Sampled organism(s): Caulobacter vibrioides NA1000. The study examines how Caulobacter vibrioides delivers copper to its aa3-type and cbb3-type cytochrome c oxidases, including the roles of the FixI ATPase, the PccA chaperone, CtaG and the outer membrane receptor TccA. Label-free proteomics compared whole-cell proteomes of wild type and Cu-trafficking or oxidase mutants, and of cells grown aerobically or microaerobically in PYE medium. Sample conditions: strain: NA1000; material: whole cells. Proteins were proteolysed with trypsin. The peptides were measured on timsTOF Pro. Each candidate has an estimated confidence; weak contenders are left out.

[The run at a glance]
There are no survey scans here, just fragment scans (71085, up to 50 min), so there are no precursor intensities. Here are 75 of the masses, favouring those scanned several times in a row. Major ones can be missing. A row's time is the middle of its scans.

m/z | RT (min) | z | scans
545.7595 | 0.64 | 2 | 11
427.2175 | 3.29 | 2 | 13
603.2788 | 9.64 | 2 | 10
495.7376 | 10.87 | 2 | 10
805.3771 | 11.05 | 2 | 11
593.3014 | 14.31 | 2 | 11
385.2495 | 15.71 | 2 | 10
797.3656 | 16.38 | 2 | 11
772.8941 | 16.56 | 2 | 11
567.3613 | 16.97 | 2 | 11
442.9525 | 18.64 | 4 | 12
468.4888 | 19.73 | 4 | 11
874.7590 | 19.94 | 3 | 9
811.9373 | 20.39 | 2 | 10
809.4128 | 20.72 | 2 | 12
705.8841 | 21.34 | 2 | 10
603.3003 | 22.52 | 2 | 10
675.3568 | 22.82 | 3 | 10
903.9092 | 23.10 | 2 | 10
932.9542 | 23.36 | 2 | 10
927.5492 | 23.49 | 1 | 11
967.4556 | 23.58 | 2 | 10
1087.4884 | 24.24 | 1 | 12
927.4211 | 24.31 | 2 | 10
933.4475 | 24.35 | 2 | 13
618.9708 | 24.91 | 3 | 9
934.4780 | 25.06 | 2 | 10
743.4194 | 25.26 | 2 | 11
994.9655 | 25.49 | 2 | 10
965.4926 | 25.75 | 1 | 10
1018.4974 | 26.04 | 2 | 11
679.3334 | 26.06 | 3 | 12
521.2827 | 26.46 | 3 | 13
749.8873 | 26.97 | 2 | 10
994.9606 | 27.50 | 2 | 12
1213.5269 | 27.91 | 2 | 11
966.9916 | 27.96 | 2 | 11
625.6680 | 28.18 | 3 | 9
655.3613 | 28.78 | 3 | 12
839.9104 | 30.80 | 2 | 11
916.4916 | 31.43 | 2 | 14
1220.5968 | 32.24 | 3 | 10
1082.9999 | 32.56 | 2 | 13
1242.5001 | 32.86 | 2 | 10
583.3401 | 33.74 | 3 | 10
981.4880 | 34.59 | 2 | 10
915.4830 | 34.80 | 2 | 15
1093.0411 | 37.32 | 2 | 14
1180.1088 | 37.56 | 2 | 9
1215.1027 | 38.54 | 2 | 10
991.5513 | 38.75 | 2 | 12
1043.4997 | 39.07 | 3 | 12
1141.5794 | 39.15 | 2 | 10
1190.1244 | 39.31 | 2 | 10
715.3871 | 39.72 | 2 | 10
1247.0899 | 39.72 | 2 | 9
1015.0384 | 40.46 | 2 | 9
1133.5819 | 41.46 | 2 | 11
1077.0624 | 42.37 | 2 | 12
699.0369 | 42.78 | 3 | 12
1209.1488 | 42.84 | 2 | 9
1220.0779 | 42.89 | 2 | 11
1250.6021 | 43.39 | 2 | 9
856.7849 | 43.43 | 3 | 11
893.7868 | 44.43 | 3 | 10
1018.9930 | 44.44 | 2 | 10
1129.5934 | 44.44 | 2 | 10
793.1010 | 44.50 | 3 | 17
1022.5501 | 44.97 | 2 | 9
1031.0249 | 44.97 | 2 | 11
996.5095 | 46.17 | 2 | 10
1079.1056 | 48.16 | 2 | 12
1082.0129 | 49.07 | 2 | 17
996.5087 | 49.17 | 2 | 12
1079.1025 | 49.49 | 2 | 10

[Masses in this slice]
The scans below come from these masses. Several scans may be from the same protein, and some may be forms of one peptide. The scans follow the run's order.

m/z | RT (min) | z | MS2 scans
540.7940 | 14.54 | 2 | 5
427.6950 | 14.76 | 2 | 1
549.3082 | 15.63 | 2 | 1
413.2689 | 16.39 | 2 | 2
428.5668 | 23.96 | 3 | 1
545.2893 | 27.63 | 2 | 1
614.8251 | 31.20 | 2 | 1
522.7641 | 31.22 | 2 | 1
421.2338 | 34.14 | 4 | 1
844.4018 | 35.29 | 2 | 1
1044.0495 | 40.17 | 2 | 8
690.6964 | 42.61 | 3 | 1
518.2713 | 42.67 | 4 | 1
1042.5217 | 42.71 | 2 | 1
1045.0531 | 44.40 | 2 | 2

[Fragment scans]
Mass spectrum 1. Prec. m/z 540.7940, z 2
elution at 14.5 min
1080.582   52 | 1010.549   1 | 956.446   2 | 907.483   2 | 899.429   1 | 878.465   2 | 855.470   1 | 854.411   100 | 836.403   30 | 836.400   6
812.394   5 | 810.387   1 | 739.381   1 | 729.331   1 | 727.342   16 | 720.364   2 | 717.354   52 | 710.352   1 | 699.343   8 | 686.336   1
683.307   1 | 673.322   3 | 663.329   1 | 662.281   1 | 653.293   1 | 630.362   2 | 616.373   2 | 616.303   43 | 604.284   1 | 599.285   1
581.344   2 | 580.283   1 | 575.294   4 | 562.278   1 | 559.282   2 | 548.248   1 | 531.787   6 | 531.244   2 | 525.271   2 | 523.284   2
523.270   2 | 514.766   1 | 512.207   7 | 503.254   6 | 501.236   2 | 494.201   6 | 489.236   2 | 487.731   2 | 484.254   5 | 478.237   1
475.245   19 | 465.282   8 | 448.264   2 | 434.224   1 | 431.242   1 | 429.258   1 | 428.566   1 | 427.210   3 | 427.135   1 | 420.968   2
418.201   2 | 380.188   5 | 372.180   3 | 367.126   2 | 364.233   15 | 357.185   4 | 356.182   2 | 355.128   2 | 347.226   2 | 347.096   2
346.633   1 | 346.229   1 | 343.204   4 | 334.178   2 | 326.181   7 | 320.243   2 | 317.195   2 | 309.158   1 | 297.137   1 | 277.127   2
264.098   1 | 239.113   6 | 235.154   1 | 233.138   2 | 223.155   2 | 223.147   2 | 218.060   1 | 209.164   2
Top candidate: LIHTGSEPAR (prob. 0.99)
Fragment matches:
209.164 → b2-H2O
239.113 → int(HT)
326.181 → y3-NH3
343.204 → y3
364.233 → b3
465.282 → b4
475.245 → y9-H2O++
484.254 → y9++
531.787 → p-H2O++
559.282 → y5
599.285 → y6-NH3
616.303 → y6
699.343 → y7-H2O
717.354 → y7
720.364 → b7-H2O
836.400 → y8-H2O
854.411 → y8
1080.582 → p

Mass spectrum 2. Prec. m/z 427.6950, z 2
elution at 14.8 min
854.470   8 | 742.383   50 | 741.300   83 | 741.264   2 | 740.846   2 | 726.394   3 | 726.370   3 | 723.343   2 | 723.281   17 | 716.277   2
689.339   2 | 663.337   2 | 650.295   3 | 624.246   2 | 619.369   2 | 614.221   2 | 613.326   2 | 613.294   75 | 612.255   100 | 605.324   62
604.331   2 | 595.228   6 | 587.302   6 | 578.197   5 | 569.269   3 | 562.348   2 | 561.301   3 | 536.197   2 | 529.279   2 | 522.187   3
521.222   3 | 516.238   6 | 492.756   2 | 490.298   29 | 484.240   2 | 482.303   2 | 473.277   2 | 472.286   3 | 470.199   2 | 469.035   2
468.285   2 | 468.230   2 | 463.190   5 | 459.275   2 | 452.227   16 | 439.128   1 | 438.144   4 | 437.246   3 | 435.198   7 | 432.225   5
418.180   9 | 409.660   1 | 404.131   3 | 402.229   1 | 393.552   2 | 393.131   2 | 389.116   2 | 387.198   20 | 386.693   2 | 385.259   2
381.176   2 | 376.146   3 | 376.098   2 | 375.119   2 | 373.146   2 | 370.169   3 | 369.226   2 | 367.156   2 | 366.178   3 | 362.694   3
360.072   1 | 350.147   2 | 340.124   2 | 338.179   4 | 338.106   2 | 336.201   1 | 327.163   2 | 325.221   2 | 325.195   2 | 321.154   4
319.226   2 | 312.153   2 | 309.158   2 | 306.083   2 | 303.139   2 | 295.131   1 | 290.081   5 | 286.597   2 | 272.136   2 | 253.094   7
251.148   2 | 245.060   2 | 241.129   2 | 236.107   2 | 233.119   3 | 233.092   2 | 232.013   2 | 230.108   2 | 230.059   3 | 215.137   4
Top candidate: no confident match

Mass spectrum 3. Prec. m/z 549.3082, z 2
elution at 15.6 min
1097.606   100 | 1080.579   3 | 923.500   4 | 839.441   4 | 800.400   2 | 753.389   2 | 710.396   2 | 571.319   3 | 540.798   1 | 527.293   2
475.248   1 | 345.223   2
Top candidate: LQERPEVAR (prob. 0.90)
Fragment matches:
345.223 → y3
527.293 → b4
540.798 → p-NH3++
571.319 → y5
710.396 → y6-NH3
753.389 → b6
839.441 → y7-NH3
923.500 → b8
1097.606 → p

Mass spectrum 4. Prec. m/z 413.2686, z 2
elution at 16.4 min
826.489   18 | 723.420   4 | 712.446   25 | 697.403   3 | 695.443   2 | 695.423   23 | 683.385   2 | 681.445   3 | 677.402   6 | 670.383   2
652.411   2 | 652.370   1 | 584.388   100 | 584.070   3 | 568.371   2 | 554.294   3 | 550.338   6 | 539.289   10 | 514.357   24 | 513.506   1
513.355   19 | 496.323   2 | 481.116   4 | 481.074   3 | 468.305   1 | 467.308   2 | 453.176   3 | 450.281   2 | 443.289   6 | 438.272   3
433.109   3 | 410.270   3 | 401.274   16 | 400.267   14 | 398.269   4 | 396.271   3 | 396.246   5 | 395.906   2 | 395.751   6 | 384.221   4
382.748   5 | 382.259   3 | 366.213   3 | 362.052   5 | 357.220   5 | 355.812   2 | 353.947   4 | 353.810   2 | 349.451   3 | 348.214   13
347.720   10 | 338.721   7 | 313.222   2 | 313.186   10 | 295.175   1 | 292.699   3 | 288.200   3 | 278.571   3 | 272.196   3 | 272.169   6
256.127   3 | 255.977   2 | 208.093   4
Top candidate: LQALKPR (prob. 0.98)
Fragment matches:
272.169 → y2
292.699 → y5++
295.175 → b3-H2O
313.186 → b3
313.222 → int(ALK)
348.214 → y6-NH3++
382.259 → y3-H2O
400.267 → y3
496.323 → y4-NH3
513.355 → y4
584.388 → y5
695.423 → y6-NH3
712.446 → y6

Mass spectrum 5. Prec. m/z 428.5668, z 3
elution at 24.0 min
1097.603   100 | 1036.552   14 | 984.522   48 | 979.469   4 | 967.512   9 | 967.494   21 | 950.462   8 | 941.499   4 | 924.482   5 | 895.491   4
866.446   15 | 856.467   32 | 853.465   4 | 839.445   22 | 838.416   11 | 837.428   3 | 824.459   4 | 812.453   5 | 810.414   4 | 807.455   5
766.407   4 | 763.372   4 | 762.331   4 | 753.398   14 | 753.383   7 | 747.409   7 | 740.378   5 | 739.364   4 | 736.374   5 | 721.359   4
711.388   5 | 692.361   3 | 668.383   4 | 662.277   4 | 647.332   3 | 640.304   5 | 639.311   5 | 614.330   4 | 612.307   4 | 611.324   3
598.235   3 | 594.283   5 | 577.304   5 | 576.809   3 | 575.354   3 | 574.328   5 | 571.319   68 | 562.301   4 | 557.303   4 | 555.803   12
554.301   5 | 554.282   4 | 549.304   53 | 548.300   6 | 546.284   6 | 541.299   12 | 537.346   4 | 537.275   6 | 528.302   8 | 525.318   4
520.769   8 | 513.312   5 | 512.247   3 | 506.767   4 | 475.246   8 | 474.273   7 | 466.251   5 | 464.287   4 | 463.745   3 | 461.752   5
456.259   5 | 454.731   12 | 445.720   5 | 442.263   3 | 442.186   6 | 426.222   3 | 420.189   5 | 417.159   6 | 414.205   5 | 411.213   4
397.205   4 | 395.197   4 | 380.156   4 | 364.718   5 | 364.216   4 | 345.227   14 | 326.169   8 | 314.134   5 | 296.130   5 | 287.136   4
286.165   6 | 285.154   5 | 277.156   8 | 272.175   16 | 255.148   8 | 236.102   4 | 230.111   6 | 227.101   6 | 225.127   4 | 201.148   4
Top candidate: WLQERPEVAR (prob. 0.99)
Fragment matches:
227.101 → int(PE)
272.175 → a2
277.156 → y5-H2O++
286.165 → y5++
326.169 → int(PEV)
345.227 → y3
364.216 → y6++
397.205 → b6-NH3++
456.259 → y4-H2O
474.273 → y4
512.247 → int(ERPE)
546.284 → b9-H2O++
549.304 → y9++
554.301 → y5-NH3
571.319 → y5
810.414 → b6
839.445 → y7-NH3
856.467 → y7
967.494 → y8-NH3
984.522 → y8
1097.603 → y9

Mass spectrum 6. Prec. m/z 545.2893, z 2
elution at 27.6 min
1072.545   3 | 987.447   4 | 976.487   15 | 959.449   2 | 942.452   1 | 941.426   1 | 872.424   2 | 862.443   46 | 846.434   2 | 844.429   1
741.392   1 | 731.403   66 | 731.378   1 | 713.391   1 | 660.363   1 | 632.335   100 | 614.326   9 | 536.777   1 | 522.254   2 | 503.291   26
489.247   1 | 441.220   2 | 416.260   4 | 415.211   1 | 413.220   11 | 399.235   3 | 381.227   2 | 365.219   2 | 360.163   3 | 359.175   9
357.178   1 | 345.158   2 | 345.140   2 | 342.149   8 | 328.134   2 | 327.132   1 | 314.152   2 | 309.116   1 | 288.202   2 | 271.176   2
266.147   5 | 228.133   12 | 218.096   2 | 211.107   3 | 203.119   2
Top candidate: LNMVESQIR (prob. 0.99)
Fragment matches:
211.107 → b2-NH3
228.133 → b2
271.176 → y2-NH3
288.202 → y2
327.132 → int(ESQ-H2O)
342.149 → b3-NH3
345.140 → int(ESQ)
345.158 → int(NMV)
359.175 → b3
399.235 → y3-NH3
416.260 → y3
441.220 → b4-NH3
503.291 → y4
536.777 → p-NH3++
614.326 → y5-H2O
632.335 → y5
713.391 → y6-H2O
731.403 → y6
844.429 → y7-H2O
862.443 → y7
976.487 → y8

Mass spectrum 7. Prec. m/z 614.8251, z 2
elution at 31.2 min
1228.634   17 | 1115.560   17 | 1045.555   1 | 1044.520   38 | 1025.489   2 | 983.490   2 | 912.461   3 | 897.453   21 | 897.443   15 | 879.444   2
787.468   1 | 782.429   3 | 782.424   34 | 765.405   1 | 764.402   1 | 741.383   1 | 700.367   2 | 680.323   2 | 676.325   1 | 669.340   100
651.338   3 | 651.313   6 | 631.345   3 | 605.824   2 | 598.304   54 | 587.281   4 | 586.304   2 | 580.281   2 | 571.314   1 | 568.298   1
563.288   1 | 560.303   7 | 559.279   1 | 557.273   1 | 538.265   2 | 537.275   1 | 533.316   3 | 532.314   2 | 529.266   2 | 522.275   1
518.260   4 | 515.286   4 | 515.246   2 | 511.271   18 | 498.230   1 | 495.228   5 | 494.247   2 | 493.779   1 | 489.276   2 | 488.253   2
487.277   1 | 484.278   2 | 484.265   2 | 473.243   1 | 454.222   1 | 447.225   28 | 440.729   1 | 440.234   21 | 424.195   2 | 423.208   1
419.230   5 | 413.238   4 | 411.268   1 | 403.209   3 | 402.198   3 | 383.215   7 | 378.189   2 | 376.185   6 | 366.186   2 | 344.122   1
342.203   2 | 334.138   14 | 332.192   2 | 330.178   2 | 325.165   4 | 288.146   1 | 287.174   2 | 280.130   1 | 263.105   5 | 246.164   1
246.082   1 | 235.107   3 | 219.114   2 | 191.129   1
Top candidate: LAFDIASAGHAR (prob. 0.99)
Fragment matches:
219.114 → int(AF)
332.192 → b3
334.138 → int(AFD)
366.186 → y3-NH3
376.185 → int(FDI)
383.215 → y3
419.230 → a4
423.208 → y4-NH3
440.234 → y4
447.225 → b4
494.247 → y5-NH3
511.271 → y5
532.314 → a5
560.303 → b5
598.304 → y6
605.824 → p-H2O++
631.345 → b6
651.338 → y7-H2O
669.340 → y7
700.367 → b7-H2O
764.402 → y8-H2O
765.405 → y8-NH3
782.429 → y8
879.444 → y9-H2O
897.453 → y9
983.490 → b10
1044.520 → y10
1115.560 → y11
1228.634 → p

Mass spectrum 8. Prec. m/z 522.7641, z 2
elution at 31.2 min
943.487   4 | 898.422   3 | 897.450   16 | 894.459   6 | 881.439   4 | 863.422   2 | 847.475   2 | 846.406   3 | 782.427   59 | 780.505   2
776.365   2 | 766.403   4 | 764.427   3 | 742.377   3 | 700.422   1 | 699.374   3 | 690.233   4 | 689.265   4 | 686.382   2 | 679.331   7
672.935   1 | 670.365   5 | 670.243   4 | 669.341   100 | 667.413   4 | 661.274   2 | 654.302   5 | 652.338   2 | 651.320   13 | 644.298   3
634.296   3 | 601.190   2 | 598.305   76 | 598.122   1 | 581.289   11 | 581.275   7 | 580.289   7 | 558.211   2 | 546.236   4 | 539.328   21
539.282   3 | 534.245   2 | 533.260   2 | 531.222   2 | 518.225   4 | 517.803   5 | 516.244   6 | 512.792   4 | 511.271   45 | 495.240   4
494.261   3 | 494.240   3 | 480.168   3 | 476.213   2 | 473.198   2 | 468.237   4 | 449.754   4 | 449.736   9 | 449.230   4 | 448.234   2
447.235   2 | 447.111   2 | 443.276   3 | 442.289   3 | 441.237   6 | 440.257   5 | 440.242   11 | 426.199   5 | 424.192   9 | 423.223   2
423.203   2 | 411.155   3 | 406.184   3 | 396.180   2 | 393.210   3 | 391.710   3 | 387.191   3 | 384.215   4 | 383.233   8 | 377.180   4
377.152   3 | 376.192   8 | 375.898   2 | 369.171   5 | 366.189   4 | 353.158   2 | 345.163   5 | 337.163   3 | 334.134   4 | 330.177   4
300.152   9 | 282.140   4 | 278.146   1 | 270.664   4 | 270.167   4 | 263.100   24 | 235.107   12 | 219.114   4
Against scan 7, the neutral mass is about 184.12 Da lighter. The peaks in common include scan 7's y4, y5, y6, y7, y8 and y9. Shifted by that mass: scan 7's b4 to 263.100 (b2 here).
Top candidate: FDIASAGHAR (prob. 0.99)
Fragment matches:
235.107 → a2
263.100 → b2
300.152 → int(DIA)
337.163 → int(AGHA)
353.158 → int(SAGH)
366.189 → y3-NH3
376.192 → b3
391.710 → y8++
423.203 → y4-NH3
440.242 → y4
449.230 → y9++
494.240 → y5-NH3
511.271 → y5
516.244 → b5-H2O
580.289 → y6-H2O
581.275 → y6-NH3
598.305 → y6
644.298 → b7-H2O
669.341 → y7
782.427 → y8
897.450 → y9

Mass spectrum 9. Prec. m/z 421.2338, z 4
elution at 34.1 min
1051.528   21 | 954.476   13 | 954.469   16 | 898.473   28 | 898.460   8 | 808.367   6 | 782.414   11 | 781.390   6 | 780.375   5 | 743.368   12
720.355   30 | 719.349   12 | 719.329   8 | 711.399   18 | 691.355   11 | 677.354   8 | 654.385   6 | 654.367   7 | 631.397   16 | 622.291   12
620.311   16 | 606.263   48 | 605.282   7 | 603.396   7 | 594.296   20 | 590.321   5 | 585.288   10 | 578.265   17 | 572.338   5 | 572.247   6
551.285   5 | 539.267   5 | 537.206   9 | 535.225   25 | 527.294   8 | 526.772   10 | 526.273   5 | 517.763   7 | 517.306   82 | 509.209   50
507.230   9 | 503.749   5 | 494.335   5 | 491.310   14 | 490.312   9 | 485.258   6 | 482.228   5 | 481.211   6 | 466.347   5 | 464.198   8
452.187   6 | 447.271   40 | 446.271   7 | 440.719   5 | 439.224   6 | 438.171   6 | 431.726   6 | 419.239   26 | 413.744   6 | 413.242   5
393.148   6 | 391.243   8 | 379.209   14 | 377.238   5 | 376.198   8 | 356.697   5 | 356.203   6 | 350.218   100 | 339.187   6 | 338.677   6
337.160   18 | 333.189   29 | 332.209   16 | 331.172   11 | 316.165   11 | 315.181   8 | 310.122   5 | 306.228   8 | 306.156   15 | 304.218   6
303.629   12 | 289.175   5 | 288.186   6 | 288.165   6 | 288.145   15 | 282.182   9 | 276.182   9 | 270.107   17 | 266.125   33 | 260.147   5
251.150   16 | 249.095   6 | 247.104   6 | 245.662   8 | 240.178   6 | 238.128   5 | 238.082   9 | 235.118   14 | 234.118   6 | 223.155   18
Top candidate: VLHPALPGDAGHAIWK (prob. 0.99)
Fragment matches:
266.125 → int(AGH)
270.107 → int(PGD)
282.182 → int(PAL)
306.156 → int(HPA)
315.181 → y2-H2O
316.165 → y2-NH3
332.209 → b3-H2O
333.189 → y2
337.160 → int(AGHA)
350.218 → b3
356.203 → y6++
379.209 → int(GHAI)
419.239 → int(LHPA)
440.719 → y8-NH3++
446.271 → y3
447.271 → b4
517.306 → y4
517.763 → y10-NH3++
526.273 → y10++
535.225 → int(PGDAGH)
551.285 → int(PALPGD)
603.396 → a6
631.397 → b6
654.367 → y5
711.399 → y6
954.476 → y9
1051.528 → y10

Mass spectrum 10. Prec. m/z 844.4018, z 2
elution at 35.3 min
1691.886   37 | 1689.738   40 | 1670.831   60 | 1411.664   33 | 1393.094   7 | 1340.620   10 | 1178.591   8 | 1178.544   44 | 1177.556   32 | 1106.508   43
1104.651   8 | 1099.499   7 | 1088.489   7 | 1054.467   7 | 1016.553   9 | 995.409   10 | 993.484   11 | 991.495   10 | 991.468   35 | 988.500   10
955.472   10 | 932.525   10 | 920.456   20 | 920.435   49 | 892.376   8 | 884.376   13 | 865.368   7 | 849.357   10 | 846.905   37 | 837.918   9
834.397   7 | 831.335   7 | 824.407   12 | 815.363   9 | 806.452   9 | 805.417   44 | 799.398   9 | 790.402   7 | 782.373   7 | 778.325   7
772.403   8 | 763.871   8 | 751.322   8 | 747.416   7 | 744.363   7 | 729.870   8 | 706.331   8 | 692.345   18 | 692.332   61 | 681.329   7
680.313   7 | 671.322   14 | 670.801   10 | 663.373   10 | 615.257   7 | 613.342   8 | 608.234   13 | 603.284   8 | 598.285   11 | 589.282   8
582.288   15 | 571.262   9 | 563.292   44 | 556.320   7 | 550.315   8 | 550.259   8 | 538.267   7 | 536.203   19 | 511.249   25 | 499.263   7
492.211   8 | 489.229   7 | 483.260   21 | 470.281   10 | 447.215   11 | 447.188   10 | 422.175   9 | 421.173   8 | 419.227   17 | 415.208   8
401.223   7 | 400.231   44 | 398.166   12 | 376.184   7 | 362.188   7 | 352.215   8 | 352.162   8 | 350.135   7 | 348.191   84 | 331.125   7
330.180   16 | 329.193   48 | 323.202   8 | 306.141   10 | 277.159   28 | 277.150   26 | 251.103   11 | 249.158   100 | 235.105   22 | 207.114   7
Top candidate: YLAYADADIEYAPGR (prob. 0.99)
Fragment matches:
249.158 → a2
277.159 → b2
329.193 → y3
330.180 → b3-H2O
348.191 → b3
350.135 → int(YAD)
400.231 → y4
419.227 → int(LAYA)
421.173 → int(AYAD)
483.260 → a4
511.249 → b4
563.292 → y5
582.288 → b5
589.282 → y11++
670.801 → y12++
692.332 → y6
706.331 → y13++
805.417 → y7
865.368 → b8-H2O
920.456 → y8
991.495 → y9
1088.489 → y10-H2O
1106.508 → y10
1177.556 → y11
1340.620 → y12
1411.664 → y13

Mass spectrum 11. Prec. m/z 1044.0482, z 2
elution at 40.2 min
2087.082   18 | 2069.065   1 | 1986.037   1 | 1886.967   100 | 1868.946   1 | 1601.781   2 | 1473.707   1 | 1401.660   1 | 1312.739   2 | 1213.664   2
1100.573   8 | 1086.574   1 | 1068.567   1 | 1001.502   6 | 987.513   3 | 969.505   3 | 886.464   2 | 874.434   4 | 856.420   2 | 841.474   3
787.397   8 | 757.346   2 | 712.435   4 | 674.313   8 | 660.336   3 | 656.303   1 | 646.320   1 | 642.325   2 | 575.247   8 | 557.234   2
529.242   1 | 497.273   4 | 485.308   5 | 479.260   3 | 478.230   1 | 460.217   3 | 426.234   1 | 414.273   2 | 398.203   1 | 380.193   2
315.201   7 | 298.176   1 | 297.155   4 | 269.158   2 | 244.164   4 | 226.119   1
Top candidate: TVPAGAYDVIVC[Carbamidomethyl]EGAVAVAPK (prob. 0.99)
Fragment matches:
226.119 → int(PAG)
244.164 → y2
297.155 → int(PAGA)
298.176 → b3
315.201 → y3
414.273 → y4
426.234 → b5
460.217 → int(PAGAY)
479.260 → b6-H2O
485.308 → y5
497.273 → b6
575.247 → int(PAGAYD)
642.325 → b7-H2O
660.336 → b7
712.435 → y8
757.346 → b8-H2O
787.397 → y15-NH3++
841.474 → y9
856.420 → b9-H2O
874.434 → b9
886.464 → y18-H2O++
969.505 → b10-H2O
987.513 → b10
1001.502 → y10
1068.567 → b11-H2O
1086.574 → b11
1100.573 → y11
1213.664 → y12
1312.739 → y13
1868.946 → y19-H2O
1886.967 → y19
1986.037 → y20
2087.082 → p

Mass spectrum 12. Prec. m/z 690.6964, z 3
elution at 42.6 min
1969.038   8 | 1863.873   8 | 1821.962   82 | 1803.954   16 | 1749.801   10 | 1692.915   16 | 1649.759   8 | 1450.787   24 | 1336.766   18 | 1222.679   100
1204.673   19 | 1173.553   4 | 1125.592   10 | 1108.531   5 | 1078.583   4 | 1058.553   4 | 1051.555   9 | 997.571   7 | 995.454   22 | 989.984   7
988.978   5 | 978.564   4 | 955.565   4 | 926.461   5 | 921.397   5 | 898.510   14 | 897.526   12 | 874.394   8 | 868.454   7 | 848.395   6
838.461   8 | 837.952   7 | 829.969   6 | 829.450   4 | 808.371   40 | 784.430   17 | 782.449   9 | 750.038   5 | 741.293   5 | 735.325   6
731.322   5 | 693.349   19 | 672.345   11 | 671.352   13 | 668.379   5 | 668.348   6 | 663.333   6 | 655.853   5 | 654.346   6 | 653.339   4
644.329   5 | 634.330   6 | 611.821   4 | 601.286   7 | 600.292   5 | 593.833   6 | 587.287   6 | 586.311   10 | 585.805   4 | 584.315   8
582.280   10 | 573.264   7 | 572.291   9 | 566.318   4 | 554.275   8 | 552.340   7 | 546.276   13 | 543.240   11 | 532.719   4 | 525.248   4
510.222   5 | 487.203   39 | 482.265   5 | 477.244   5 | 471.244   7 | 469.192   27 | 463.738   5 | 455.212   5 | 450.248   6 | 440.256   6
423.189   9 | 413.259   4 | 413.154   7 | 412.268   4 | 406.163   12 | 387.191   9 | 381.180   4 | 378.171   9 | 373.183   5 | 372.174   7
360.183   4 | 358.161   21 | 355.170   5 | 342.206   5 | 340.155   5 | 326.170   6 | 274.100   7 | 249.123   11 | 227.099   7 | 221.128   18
Top candidate: TFEELDIPEVLLSGDHKK (prob. 0.99)
Fragment matches:
221.128 → a2
249.123 → b2
326.170 → int(DIP)
358.161 → int(ELD)
372.174 → int(EEL)
378.171 → b3
406.163 → int(FEE)
412.268 → y3
440.256 → y8-H2O++
455.212 → int(DIPE)
471.244 → int(ELDI)
487.203 → int(EELD)
552.340 → int(PEVLL)
584.315 → y5
653.339 → y6-H2O
668.379 → y12++
671.352 → y6
735.325 → b6
782.449 → y14++
784.430 → y7
837.952 → y15-H2O++
838.461 → y15-NH3++
848.395 → b7
897.526 → y8
978.564 → y9-H2O
1173.553 → b10
1204.673 → y11-H2O
1222.679 → y11
1450.787 → y13
1692.915 → y15
1803.954 → y16-H2O
1821.962 → y16
1969.038 → y17

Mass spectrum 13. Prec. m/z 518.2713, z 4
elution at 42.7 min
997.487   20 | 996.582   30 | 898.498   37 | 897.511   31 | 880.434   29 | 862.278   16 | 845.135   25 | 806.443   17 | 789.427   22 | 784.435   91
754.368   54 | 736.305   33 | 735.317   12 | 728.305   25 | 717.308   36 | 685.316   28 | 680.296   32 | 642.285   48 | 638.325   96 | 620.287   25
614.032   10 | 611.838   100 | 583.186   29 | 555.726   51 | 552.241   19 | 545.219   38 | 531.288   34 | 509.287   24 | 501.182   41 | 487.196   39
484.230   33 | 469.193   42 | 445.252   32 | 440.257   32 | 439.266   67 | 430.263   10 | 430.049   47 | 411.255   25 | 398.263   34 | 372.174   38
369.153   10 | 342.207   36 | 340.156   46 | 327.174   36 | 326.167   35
The same neutral mass as scan 12, in a different charge state and at about the same time. The peaks in common include scan 12's b6, y7 and y8.
Top candidate: TFEELDIPEVLLSGDHKK (prob. 0.90)
Fragment matches:
326.167 → int(DIP)
327.174 → y6-H2O++
372.174 → int(EEL)
440.257 → y8-H2O++
509.287 → y4-H2O
611.838 → y11++
620.287 → b5
717.308 → b6-H2O
735.317 → b6
784.435 → y7
897.511 → y8
996.582 → y9

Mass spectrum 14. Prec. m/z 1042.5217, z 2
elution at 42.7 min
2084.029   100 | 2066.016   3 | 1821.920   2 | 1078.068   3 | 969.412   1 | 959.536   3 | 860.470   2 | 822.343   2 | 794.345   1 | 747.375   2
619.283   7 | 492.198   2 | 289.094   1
Top candidate: DFTGAC[Carbamidomethyl]GLFGVVLKPC[Carbamidomethyl]SQK (prob. 0.90)
Fragment matches:
619.283 → y5
747.375 → y6
794.345 → a8
822.343 → b8
860.470 → y7
959.536 → y8
969.412 → b9
1821.920 → y17
2084.029 → p

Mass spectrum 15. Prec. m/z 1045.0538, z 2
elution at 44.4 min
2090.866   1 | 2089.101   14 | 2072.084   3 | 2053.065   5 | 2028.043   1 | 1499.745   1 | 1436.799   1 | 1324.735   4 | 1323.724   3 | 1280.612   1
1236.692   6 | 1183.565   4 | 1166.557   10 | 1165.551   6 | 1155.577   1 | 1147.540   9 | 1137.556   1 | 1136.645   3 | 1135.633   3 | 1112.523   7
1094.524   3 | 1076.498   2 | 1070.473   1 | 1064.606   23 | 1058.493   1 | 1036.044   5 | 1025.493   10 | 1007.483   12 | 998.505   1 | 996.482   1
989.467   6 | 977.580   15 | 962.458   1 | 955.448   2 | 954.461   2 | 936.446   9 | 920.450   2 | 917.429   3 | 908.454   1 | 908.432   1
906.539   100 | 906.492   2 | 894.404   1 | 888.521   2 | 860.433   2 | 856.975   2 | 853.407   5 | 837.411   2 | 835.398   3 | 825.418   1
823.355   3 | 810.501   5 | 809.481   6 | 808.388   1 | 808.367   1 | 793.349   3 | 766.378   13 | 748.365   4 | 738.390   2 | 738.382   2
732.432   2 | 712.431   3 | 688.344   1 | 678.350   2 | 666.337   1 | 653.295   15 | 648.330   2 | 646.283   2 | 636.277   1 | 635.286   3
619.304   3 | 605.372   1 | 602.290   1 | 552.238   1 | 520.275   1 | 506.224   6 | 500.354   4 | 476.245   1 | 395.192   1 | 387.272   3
Top candidate: TFEQFLSTASAPPPDLIVR (prob. 0.99)
Fragment matches:
387.272 → y3
500.354 → y4
506.224 → b4
520.275 → int(PPPDL)
635.286 → b5-H2O
653.295 → b5
712.431 → y6
738.382 → a6
748.365 → b6-H2O
766.378 → b6
809.481 → y7
825.418 → a7
835.398 → b7-H2O
853.407 → b7
888.521 → y8-H2O
906.539 → y8
936.446 → b8-H2O
954.461 → b8
977.580 → y9
1007.483 → b9-H2O
1025.493 → b9
1036.044 → p-H2O++
1064.606 → y10
1094.524 → b10-H2O
1112.523 → b10
1135.633 → y11
1136.645 → y11 isotope
1165.551 → b11-H2O
1183.565 → b11
1236.692 → y12
1280.612 → b12
1323.724 → y13
1324.735 → y13 isotope
1436.799 → y14
2089.101 → p

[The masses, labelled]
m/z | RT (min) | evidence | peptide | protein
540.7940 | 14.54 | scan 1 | LIHTGSEPAR | Cystathionine beta-lyase (A0A0H3C825)
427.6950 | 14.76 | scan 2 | unknown | -
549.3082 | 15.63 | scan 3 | LQERPEVAR | Cystathionine beta-lyase (A0A0H3C825)
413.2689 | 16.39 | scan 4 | LQALKPR | Protein-L-isoaspartate O-methyltransferase (A0A0H3C774)
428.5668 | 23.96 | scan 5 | WLQERPEVAR | Cystathionine beta-lyase (A0A0H3C825)
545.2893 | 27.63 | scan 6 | LNMVESQIR | Protein-L-isoaspartate O-methyltransferase (A0A0H3C774)
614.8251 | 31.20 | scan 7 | LAFDIASAGHAR | CCNA_02430
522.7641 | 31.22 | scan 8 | FDIASAGHAR | CCNA_02430
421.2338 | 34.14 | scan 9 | VLHPALPGDAGHAIWK | Cystathionine beta-lyase (A0A0H3C825)
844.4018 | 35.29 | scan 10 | YLAYADADIEYAPGR | Protein-L-isoaspartate O-methyltransferase (A0A0H3C774)
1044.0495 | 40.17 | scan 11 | TVPAGAYDVIVC[Carbamidomethyl]EGAVAVAPK | Protein-L-isoaspartate O-methyltransferase (A0A0H3C774)
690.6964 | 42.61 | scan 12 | TFEELDIPEVLLSGDHKK | trmD
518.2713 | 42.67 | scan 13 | TFEELDIPEVLLSGDHKK | trmD
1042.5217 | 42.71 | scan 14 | DFTGAC[Carbamidomethyl]GLFGVVLKPC[Carbamidomethyl]SQK | Cystathionine beta-lyase (A0A0H3C825)
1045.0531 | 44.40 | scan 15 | TFEQFLSTASAPPPDLIVR | uppS

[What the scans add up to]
- Scans 1, 3, 5, 9 and 14: 5 peptides of Cystathionine beta-lyase (CCNA_01491, A0A0H3C825). These scans cover residues 7-16, 267-292 and 294-312 of its 386 residues.
- Scans 4, 6, 10 and 11: 4 peptides of Protein-L-isoaspartate O-methyltransferase (CCNA_01378, A0A0H3C774). These scans cover residues 10-18, 46-60, 72-78 and 112-132 of its 190 residues.
- Scans 7 and 8: 2 peptides of UPF0262 protein CCNA_02430 (CCNA_02430, B8GZA6). These scans cover residues 66-77 of its 159 residues.